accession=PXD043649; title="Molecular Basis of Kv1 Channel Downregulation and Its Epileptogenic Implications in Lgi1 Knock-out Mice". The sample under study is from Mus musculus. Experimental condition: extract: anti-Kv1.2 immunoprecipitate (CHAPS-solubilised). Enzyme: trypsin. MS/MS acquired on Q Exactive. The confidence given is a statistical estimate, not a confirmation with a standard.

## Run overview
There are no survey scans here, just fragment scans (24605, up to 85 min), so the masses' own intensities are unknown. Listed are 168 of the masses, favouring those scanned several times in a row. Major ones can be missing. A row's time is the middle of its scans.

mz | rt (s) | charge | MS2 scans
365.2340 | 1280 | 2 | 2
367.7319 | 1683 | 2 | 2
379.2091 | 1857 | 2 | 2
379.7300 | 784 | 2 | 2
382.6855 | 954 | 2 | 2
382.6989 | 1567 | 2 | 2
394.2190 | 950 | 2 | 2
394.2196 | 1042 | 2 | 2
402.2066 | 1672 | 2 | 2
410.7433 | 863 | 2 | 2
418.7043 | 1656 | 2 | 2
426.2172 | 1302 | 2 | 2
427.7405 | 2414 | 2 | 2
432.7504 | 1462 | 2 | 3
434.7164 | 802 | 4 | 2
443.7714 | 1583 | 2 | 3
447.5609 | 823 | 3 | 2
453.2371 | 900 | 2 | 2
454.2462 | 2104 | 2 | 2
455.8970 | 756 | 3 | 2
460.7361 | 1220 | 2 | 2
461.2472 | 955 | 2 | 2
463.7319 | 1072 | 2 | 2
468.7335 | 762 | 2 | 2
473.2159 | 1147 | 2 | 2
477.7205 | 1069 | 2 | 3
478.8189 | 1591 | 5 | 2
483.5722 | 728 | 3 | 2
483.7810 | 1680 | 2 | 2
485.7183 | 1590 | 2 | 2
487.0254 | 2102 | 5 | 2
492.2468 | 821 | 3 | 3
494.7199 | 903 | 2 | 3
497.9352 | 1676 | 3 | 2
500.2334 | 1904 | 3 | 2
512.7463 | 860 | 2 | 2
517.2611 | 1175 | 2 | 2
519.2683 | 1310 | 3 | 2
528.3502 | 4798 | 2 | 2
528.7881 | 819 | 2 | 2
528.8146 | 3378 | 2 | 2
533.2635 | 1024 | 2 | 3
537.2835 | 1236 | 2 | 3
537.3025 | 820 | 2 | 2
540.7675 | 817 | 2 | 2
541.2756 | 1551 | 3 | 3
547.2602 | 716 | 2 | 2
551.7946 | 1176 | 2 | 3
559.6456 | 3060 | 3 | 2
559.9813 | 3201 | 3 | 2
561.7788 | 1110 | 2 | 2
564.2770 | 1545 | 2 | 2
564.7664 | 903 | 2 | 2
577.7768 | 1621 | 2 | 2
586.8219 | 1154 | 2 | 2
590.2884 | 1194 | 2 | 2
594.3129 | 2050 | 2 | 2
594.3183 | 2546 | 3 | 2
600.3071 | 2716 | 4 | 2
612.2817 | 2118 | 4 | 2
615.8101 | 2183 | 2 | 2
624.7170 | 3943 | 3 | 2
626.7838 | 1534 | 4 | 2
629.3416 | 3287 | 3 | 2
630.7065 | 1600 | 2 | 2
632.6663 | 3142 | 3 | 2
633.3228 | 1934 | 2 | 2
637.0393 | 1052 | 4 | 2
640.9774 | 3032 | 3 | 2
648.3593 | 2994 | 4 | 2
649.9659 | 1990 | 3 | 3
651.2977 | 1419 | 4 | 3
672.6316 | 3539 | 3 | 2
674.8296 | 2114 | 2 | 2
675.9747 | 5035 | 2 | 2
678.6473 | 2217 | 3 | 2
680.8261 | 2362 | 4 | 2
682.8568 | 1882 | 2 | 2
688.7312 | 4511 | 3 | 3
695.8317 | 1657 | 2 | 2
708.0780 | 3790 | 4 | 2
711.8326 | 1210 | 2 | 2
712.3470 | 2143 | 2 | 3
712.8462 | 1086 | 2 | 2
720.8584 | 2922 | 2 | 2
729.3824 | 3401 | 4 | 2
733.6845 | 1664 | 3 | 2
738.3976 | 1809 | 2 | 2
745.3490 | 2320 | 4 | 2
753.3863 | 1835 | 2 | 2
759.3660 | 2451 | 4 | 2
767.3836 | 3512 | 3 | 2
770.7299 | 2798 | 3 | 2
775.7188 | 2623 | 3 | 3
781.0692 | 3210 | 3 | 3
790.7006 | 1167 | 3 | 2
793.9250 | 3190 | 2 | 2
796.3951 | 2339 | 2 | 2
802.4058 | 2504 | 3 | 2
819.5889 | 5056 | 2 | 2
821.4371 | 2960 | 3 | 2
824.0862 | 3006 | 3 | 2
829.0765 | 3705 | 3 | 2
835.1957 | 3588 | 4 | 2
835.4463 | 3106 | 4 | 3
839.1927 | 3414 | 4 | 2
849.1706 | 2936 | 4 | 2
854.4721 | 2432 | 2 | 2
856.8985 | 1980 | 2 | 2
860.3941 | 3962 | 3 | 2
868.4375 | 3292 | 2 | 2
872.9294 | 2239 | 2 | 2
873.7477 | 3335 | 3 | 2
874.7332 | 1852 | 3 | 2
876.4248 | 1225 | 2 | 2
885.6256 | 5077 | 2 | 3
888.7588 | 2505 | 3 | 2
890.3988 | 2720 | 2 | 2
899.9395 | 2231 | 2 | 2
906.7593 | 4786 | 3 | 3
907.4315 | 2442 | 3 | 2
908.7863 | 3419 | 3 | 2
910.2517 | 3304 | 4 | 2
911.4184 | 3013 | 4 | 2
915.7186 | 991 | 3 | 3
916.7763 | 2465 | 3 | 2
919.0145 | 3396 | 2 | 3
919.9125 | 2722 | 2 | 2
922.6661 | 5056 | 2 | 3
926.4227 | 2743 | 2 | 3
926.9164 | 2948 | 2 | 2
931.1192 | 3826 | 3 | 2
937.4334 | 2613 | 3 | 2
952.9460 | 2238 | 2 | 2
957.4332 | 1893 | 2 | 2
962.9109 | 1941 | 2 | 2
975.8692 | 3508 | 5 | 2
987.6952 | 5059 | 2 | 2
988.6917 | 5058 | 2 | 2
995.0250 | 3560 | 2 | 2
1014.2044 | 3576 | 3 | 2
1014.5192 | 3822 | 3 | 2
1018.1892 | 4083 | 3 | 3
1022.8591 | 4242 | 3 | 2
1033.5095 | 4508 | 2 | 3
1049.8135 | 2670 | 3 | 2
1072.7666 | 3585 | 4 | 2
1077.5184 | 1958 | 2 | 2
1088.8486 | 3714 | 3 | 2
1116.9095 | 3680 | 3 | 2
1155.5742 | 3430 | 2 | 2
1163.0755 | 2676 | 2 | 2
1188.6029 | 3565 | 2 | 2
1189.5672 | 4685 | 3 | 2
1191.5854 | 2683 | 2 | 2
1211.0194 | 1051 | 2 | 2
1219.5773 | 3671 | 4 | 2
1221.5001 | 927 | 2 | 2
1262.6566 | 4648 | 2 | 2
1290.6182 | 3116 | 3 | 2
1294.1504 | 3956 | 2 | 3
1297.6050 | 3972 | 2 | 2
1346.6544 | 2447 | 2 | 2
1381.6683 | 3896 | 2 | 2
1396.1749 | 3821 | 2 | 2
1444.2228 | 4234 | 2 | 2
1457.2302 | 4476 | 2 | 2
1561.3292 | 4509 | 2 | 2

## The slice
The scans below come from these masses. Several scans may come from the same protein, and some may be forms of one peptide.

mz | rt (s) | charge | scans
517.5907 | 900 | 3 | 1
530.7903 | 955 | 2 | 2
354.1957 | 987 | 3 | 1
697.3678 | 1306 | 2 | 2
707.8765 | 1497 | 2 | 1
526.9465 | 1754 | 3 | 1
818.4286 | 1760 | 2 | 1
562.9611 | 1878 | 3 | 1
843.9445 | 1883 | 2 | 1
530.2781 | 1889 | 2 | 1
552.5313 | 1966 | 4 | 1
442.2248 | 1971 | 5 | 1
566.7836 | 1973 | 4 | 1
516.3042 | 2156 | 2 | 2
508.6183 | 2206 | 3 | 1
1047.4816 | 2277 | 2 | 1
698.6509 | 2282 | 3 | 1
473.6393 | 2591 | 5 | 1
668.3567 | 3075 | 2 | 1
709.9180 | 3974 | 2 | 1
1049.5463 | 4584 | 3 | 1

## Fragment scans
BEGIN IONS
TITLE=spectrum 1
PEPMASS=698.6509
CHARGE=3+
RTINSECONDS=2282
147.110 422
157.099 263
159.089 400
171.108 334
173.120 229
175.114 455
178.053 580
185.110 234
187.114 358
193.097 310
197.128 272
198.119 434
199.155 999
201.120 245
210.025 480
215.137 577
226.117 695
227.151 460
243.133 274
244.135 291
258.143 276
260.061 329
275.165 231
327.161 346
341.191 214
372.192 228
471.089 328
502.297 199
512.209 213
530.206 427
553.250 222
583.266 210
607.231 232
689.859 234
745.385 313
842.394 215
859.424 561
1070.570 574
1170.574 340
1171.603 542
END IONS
Annotation: y1 147.110; y4 502.297; y6 745.385; y7 859.424; b2 243.133; y2-NH3 258.143; y7-NH3 842.394; b3-H2O 372.192; a2 215.137; internal PSETD 530.206
Match: ELFGC[+57.0215]PSETDVNNENLQK
Reliability: fairly confident
Source protein: Xylosyl- and glucuronyltransferase LARGE1 (Large1, Q9Z1M7)

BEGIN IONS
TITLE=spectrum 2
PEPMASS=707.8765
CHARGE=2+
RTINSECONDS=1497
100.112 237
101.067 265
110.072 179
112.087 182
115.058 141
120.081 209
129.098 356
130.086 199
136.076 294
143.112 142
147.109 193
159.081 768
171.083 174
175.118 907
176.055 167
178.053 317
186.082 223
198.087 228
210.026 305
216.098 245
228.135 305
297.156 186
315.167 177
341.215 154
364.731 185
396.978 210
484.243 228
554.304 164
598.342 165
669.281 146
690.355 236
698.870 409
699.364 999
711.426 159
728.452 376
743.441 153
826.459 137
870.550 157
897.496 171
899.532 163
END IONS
Annotation: y1 175.118; y6 728.452; y6++ 364.731; b2 216.098; b3 315.167; y5-NH3 598.342; y6-NH3 711.426; y7-NH3 826.459; y8-NH3 897.496; b2-H2O 198.087; b3-H2O 297.156; b6-H2O 669.281; parent-H2O++ 698.870; parent-NH3++ 699.364; internal IN 228.135; immonium R-NH3 112.087
Match: QSVE[+57.0215]ADINGLRR
Reliability: tentative
Source protein: Keratin, type I cytoskeletal 10 (KRT10, P13645, Homo sapiens) (or a close relative), a common contaminant, if the peptide is right

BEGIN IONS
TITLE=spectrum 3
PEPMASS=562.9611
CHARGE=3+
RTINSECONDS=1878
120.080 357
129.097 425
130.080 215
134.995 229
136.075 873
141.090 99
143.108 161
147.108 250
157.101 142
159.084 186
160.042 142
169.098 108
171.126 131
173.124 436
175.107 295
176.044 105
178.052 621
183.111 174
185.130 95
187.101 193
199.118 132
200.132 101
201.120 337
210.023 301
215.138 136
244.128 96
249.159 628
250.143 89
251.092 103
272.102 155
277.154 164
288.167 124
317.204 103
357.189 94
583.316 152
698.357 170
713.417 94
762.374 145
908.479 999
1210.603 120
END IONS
Annotation: y5 583.316; y8 908.479; y11 1210.603; b2 277.154; a2 249.159; immonium Y 136.075
Match: IYSLSSQPIDHEGIK
Reliability: fairly confident
Source protein: Phosphofurin acidic cluster sorting protein 1 (Pacs1, Q8K212)

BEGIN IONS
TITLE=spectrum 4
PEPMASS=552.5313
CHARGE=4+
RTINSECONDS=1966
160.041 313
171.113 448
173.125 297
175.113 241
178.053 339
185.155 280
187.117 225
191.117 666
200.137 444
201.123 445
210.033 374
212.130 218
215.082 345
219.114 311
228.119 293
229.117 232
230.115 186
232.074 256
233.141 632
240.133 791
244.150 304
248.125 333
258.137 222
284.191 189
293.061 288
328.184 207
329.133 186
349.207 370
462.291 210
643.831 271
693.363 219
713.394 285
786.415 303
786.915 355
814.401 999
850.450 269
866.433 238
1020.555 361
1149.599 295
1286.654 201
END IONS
Annotation: y3 349.207; y4 462.291; y6 713.394; y7 850.450; y9 1020.555; y10 1149.599; y11 1286.654; y11++ 643.831; y12++ 693.363; y14++ 786.415; y15++ 866.433; b3-H2O 240.133; y14++ isotope 786.915
Match: GSLFAC[+57.0215]SVVHEGLHNHLTTK
Reliability: confident
Source protein: Ig-like domain-containing protein (Q9D8L4)

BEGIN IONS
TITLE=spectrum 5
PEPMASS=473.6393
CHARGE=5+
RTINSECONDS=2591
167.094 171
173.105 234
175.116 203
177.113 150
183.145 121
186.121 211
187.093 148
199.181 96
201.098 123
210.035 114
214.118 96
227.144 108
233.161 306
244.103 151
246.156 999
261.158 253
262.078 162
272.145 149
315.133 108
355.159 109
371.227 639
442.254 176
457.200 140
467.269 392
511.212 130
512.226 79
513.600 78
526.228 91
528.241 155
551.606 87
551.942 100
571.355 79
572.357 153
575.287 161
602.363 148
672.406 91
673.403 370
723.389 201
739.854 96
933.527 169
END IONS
Annotation: y1 175.116; y2 246.156; y5 602.363; y6 673.403; y14+++ 551.606; y15+++ 575.287; b2 214.118; b4 457.200; b5 528.241; b5-NH3 511.212; a2 186.121; y14+++ isotope 551.942
Match: NVQDAIADAEQRGEH[+57.0215]ALKDAR
Reliability: doubtful
Competing matches: NVQDAIAD[+57.0215]AEQRGEHALKDAR (doubtful); NVQDAIADAEQRGE[+57.0215]HALKDAR (doubtful); NVQDAIADAE[+57.0215]QRGEHALKDAR (doubtful)
Source protein: Keratin, type II cytoskeletal 2 epidermal (KRT2, P35908, Homo sapiens) (or a close relative), a common contaminant, if the peptide is right

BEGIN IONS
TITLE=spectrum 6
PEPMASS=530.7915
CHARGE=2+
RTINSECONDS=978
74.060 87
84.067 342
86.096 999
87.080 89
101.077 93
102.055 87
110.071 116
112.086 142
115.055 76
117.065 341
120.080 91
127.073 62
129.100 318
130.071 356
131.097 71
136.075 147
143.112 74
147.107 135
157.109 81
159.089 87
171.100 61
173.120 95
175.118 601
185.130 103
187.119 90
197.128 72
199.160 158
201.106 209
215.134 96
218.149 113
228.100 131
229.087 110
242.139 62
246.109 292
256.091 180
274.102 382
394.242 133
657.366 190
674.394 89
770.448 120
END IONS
Annotation: y1 175.118; y5 674.394; y1-H2O 157.109; y5-NH3 657.366; a1 102.055; immonium T 74.060; immonium L/I 86.096; immonium R-NH3 112.086
Match: EKETLERR
Reliability: fairly confident
Source protein: Microtubule-associated tumor suppressor candidate 2 homolog (Mtus2, Q3UHD3)

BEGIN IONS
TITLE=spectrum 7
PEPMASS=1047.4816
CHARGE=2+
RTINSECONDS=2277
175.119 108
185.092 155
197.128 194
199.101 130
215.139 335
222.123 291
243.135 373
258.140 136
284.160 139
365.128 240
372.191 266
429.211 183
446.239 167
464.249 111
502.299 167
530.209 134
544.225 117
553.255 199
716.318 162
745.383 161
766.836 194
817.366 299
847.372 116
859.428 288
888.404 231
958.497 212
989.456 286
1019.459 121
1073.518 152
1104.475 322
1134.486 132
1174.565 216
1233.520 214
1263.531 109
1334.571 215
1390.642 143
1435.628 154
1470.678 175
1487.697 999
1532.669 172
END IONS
Same neutral mass as scan 1, in a different charge state and at about the same time. The peaks in common include scan 1's b2, y4, y6 and y7.
Annotation: y4 502.299; y6 745.383; y7 859.428; y8 958.497; y9 1073.518; y10 1174.565; y12 1390.642; y13 1487.697; b2 243.135; y13-NH3 1470.678; b3-H2O 372.191; b4-H2O 429.211; a2 215.139; internal PS 185.092; internal FGC[+57.0215] 365.128; internal PSETD 530.209
Match: ELFGC[+57.0215]PSETDVNNENLQK
Reliability: confident
Source protein: Xylosyl- and glucuronyltransferase LARGE1 (Large1, Q9Z1M7)

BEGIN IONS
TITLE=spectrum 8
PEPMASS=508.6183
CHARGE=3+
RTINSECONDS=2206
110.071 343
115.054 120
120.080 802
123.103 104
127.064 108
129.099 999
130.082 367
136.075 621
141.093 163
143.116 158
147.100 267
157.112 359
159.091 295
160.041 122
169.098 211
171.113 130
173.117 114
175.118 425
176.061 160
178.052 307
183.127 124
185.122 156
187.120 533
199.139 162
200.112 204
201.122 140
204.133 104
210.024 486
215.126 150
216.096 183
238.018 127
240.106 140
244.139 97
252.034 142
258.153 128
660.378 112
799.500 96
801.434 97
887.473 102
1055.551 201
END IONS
Annotation: y1 175.118; y7 887.473; y9 1055.551; immonium H 110.071; immonium Y 136.075
Match: GVAGAIPAAYVHIER
Reliability: tentative
Source protein: CDP-diacylglycerol--glycerol-3-phosphate 3-phosphatidyltransferase, mitochondrial (Pgs1, Q8BHF7), if the peptide is right

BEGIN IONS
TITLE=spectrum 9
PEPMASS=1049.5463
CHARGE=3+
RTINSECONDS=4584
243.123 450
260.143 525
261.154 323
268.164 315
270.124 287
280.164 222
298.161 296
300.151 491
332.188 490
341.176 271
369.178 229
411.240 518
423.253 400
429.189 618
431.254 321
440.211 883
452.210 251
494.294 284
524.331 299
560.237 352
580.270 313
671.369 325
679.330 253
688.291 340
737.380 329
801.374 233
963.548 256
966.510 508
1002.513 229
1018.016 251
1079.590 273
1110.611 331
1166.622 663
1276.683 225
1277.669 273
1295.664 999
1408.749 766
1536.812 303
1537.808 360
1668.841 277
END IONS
Annotation: y3 423.253; y4 494.294; y8 966.510; y9 1079.590; y10 1166.622; y11 1295.664; y12 1408.749; y13 1536.812; internal ADL 300.151; y13 isotope 1537.808
Match: VLDELTLTKADLEM[+15.9949]QIESLTEELAYLK + a sodium ion in place of a proton (+21.982 Da) (site open)
Reliability: tentative
Source protein: Keratin, type I cytoskeletal 10 (KRT10, P13645, Homo sapiens) (or a close relative), a common contaminant, if the peptide is right

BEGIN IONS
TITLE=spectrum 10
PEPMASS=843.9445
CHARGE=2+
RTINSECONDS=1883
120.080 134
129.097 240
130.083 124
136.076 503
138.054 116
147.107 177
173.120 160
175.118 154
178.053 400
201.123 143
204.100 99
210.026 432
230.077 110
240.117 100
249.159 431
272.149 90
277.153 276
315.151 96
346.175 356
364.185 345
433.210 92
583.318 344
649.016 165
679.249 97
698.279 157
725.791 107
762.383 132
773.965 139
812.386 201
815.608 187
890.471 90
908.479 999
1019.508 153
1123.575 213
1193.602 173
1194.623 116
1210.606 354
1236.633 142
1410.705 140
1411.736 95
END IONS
The same neutral mass as scan 3, at another charge and at about the same time. Shared peaks include scan 3's b2, y5, y8 and y11.
Annotation: y5 583.318; y8 908.479; y10 1123.575; y11 1210.606; y13 1410.705; b2 277.153; b3 364.185; y8-H2O 890.471; y9-NH3 1019.508; b3-H2O 346.175; a2 249.159; internal SL 201.123; immonium Y 136.076
Match: IYSLSSQPIDHEGIK
Reliability: fairly confident
Source protein: Phosphofurin acidic cluster sorting protein 1 (Pacs1, Q8K212)

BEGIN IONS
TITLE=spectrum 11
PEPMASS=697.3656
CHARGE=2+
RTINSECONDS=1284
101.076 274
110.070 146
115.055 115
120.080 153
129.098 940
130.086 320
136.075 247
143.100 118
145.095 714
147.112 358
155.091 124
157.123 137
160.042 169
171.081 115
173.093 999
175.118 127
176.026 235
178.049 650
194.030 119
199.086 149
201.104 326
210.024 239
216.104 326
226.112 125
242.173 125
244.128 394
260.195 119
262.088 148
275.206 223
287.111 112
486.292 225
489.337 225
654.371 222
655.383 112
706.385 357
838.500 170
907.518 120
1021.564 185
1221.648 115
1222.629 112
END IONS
Annotation: y1 147.112; y2 275.206; y4 489.337; y7 907.518; y8 1021.564; y10 1221.648; b2 173.093; b3 244.128; y1-NH3 130.086; a2 145.095; immonium F 120.080
Match: TAAEND[+57.0215]FVTLKK
Reliability: leaning
Source protein: Keratin, type II cytoskeletal 2 epidermal (KRT2, P35908, Homo sapiens) (or a close relative), a common contaminant, if the peptide is right

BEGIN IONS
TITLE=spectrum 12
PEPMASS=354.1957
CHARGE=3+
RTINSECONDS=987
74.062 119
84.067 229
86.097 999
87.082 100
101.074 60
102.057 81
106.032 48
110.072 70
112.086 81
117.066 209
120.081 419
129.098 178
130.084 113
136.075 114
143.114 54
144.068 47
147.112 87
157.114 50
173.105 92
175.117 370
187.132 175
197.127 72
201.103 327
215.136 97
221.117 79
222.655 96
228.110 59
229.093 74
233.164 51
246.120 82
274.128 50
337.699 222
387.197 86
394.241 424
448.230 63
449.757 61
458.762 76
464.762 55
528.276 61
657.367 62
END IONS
Annotation: y1 175.117; y3++ 222.655; y5++ 337.699; b3 387.197; y5-NH3 657.367; a1 74.062; immonium L/I 86.097; immonium R-NH3 112.086
Match: TRETERLR
Reliability: leaning
Source protein: Protein KHNYN (Khnyn, Q80U38), if the peptide is right

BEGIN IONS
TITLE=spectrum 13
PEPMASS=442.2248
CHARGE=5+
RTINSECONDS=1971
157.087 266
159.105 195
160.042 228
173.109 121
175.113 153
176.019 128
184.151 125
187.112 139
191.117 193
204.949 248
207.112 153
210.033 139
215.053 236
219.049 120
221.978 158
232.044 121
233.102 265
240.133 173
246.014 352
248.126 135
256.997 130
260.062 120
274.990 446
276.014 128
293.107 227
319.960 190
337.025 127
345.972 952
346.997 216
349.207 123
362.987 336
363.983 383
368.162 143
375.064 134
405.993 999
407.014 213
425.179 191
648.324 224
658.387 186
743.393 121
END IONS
Annotation: y3 349.207; b3-H2O 240.133
Match: GSLFAC[+57.0215]SVVHEGLHNHLTTK
Reliability: tentative
Source protein: Ig-like domain-containing protein (Q9D8L4), if the peptide is right

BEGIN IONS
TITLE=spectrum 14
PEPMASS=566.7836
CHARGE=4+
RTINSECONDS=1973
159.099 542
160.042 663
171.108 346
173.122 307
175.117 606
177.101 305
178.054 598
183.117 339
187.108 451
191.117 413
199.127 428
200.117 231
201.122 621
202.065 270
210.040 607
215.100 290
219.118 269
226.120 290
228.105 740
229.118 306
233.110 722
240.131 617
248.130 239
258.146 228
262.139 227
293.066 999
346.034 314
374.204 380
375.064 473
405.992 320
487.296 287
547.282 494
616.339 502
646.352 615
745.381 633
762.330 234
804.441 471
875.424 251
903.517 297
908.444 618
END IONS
Annotation: no ion series assigned
Match: no peptide assigned

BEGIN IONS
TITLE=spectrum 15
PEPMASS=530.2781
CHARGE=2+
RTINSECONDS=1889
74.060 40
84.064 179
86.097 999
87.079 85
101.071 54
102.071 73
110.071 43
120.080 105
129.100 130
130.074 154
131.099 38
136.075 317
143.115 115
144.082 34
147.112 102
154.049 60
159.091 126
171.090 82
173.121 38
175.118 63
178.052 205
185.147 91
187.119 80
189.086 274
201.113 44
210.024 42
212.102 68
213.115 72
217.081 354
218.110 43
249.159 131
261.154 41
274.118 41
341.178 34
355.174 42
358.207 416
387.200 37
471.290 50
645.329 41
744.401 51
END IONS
Annotation: y1 147.112; y2 261.154; y3 358.207; y4 471.290; y6 744.401; b2 217.081; y1-H2O 129.100; y3-NH3 341.178; a2 189.086; internal PN 212.102; internal SW 274.118; internal SWI 387.200; immonium L/I 86.097; immonium W 159.091
Match: SEVSWIPNK
Reliability: confident
Source protein: Xylosyl- and glucuronyltransferase LARGE1 (Large1, Q9Z1M7)

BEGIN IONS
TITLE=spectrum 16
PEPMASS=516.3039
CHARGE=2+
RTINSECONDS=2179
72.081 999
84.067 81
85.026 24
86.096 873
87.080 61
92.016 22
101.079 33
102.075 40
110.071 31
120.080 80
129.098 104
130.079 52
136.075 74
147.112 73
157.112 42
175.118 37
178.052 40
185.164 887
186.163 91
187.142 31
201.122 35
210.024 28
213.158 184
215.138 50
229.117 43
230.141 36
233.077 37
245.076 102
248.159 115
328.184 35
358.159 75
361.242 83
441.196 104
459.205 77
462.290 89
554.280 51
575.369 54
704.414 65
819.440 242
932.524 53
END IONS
Annotation: y1 147.112; y2 248.159; y3 361.242; y4 462.290; y5 575.369; y6 704.414; y7 819.440; y8 932.524; b2 213.158; b3 328.184; a2 185.164; internal LT-CO 187.142; internal LD-CO 201.122; internal LT 215.138; internal LD 229.117; internal DE 245.076; internal LDE 358.159; internal DELT 459.205; immonium V 72.081; immonium L/I 86.096
Match: VLDELTLTK
Reliability: confident
Source protein: Keratin, type I cytoskeletal 10 (KRT10, P13645, Homo sapiens) (or a close relative), a common contaminant

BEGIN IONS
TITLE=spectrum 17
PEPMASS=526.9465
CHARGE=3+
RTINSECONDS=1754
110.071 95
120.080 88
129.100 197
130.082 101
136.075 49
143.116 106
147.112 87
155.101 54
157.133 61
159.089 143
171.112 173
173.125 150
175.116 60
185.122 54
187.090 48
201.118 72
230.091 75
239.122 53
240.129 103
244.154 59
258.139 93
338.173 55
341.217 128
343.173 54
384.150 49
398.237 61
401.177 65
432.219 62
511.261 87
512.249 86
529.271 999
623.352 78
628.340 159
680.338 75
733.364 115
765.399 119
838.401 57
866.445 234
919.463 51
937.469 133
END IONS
Annotation: y1 147.112; y5 432.219; y6 529.271; y7 628.340; y8 765.399; y9 866.445; b2 171.112; y6-NH3 512.249; a2 143.116; immonium H 110.071
Match: IGSLDNITHVPGGGNK
Reliability: confident
Source protein: Microtubule-associated protein tau (Mapt, P10637)

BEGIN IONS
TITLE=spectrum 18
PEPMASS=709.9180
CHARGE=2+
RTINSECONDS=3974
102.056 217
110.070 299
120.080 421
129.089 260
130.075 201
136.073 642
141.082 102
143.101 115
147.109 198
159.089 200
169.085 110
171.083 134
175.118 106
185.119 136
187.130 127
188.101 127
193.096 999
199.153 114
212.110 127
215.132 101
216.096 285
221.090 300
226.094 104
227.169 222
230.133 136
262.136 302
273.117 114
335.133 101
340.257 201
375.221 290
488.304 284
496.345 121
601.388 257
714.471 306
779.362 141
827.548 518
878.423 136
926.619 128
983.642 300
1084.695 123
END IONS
Annotation: y2 262.136; y3 375.221; y4 488.304; y5 601.388; y6 714.471; y7 827.548; y8 926.619; y9 983.642; y10 1084.695; b2 221.090; b3 335.133; a2 193.096; internal NT-CO 188.101; internal NT 216.096; internal NTG 273.117; internal ILL 340.257; immonium Y 136.073
Match: GYNTGVILLLLDK
Reliability: confident
Source protein: Xylosyl- and glucuronyltransferase LARGE1 (Large1, Q9Z1M7)

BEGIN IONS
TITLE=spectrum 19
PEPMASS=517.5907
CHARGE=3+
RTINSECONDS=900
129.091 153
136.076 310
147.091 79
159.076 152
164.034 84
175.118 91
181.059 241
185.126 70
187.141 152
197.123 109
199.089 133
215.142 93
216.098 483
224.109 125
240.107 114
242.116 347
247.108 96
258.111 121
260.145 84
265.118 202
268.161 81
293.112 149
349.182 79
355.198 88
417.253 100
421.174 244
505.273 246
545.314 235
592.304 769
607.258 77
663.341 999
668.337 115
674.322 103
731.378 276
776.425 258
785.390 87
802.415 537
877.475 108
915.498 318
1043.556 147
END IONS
Annotation: y3 417.253; y4 545.314; y5 731.378; y6 802.415; y7 915.498; y8 1043.556; y10++ 668.337; b2 216.098; y6-NH3 785.390; immonium Y 136.076
Match: SQYEQLAE[+57.0215]QNRK
Reliability: fairly confident
Source protein: Keratin, type I cytoskeletal 10 (KRT10, P13645, Homo sapiens) (or a close relative), a common contaminant

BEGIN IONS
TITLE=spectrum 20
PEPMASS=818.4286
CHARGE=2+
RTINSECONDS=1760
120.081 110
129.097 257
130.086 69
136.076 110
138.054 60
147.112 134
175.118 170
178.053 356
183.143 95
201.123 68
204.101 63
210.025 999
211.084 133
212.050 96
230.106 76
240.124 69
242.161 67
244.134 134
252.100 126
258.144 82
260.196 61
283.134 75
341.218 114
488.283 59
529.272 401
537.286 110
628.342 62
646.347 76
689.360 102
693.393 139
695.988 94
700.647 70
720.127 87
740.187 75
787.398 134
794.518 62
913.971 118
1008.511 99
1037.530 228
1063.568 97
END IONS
Annotation: y1 147.112; y6 529.272; y7 628.342; b3 258.144; b9 1008.511; y1-NH3 130.086
Match: IGSLD[+57.0215]NITHVPGGGNK
Reliability: doubtful
Competing matches: IGSLDNITH[+57.0215]VPGGGNK (doubtful); [+57.0215]-IGSLDNITHVPGGGNK (doubtful)
Source protein: Microtubule-associated protein tau (Mapt, P10637), if the peptide is right

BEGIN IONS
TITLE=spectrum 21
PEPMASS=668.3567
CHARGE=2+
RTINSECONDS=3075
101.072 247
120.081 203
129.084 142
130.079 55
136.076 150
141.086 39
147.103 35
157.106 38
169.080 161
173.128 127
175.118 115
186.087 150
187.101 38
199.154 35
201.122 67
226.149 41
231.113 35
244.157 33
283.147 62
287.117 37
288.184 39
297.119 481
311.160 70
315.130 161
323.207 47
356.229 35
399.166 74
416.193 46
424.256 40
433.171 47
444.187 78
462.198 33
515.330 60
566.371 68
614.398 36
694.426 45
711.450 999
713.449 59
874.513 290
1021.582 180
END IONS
Annotation: y1 175.118; y4 515.330; y5 614.398; y6 711.450; y6++ 356.229; y7 874.513; y8 1021.582; b3 315.130; b4 462.198; y1-H2O 157.106; y6-NH3 694.426; b3-H2O 297.119; b4-H2O 444.187; internal GQ 186.087; internal PVNL 424.256; immonium Q 101.072; immonium F 120.081; immonium Y 136.076
Match: EGQFYPVNLLR
Reliability: confident
Source protein: Xylosyl- and glucuronyltransferase LARGE1 (Large1, Q9Z1M7)

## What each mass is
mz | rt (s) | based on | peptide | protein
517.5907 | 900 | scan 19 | SQYEQLAE[+57.0215]QNRK | KRT10 of Homo sapiens (or a close relative), a contaminant
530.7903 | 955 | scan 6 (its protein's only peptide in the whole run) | EKETLERR | Mtus2 (rests on one peptide)
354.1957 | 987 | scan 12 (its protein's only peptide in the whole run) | TRETERLR (uncertain) | Khnyn, if the peptide is right (rests on one peptide)
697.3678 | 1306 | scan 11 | TAAEND[+57.0215]FVTLKK (uncertain) | KRT2 of Homo sapiens (or a close relative), a contaminant, if the peptide is right
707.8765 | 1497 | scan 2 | QSVE[+57.0215]ADINGLRR (only a guess) | KRT10 of Homo sapiens (or a close relative), a contaminant, if the peptide is right
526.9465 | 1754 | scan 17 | IGSLDNITHVPGGGNK | Mapt
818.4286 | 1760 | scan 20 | IGSLD[+57.0215]NITHVPGGGNK (only a guess) | Mapt, if the peptide is right
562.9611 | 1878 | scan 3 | IYSLSSQPIDHEGIK | Pacs1
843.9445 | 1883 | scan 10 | IYSLSSQPIDHEGIK | Pacs1
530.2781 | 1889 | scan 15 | SEVSWIPNK | Large1
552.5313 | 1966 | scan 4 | GSLFAC[+57.0215]SVVHEGLHNHLTTK | Ig-like domain-containing protein (Q9D8L4)
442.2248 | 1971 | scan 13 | GSLFAC[+57.0215]SVVHEGLHNHLTTK (uncertain) | Ig-like domain-containing protein (Q9D8L4), if the peptide is right
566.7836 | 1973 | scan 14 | unknown | -
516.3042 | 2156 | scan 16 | VLDELTLTK | KRT10 of Homo sapiens (or a close relative), a contaminant
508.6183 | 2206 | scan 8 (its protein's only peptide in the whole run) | GVAGAIPAAYVHIER (uncertain) | Pgs1, if the peptide is right (rests on one peptide)
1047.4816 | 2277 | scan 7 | ELFGC[+57.0215]PSETDVNNENLQK | Large1
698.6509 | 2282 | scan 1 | ELFGC[+57.0215]PSETDVNNENLQK | Large1
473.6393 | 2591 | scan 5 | NVQDAIADAEQRGEH[+57.0215]ALKDAR (only a guess) | KRT2 of Homo sapiens (or a close relative), a contaminant, if the peptide is right
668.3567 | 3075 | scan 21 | EGQFYPVNLLR | Large1
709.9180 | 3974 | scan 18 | GYNTGVILLLLDK | Large1
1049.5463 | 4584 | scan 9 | VLDELTLTKADLEM[+15.9949]QIESLTEELAYLK with a sodium ion in place of a proton (+21.982 Da) (unlocalised) (only a guess) | KRT10 of Homo sapiens (or a close relative), a contaminant, if the peptide is right

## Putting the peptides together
- Scans 1, 7, 15, 18 and 21: 4 peptides of Xylosyl- and glucuronyltransferase LARGE1 (Large1, Q9Z1M7). These scans cover residues 206-214, 294-306, 415-432 and 537-547 of its 756 residues.
- Scans 16 and 19: 2 peptides of Keratin, type I cytoskeletal 10 (KRT10, P13645, Homo sapiens), a common contaminant. These scans cover residues 258-266 and 323-334 of its 584 residues. Scans 2 and 9 may belong here too.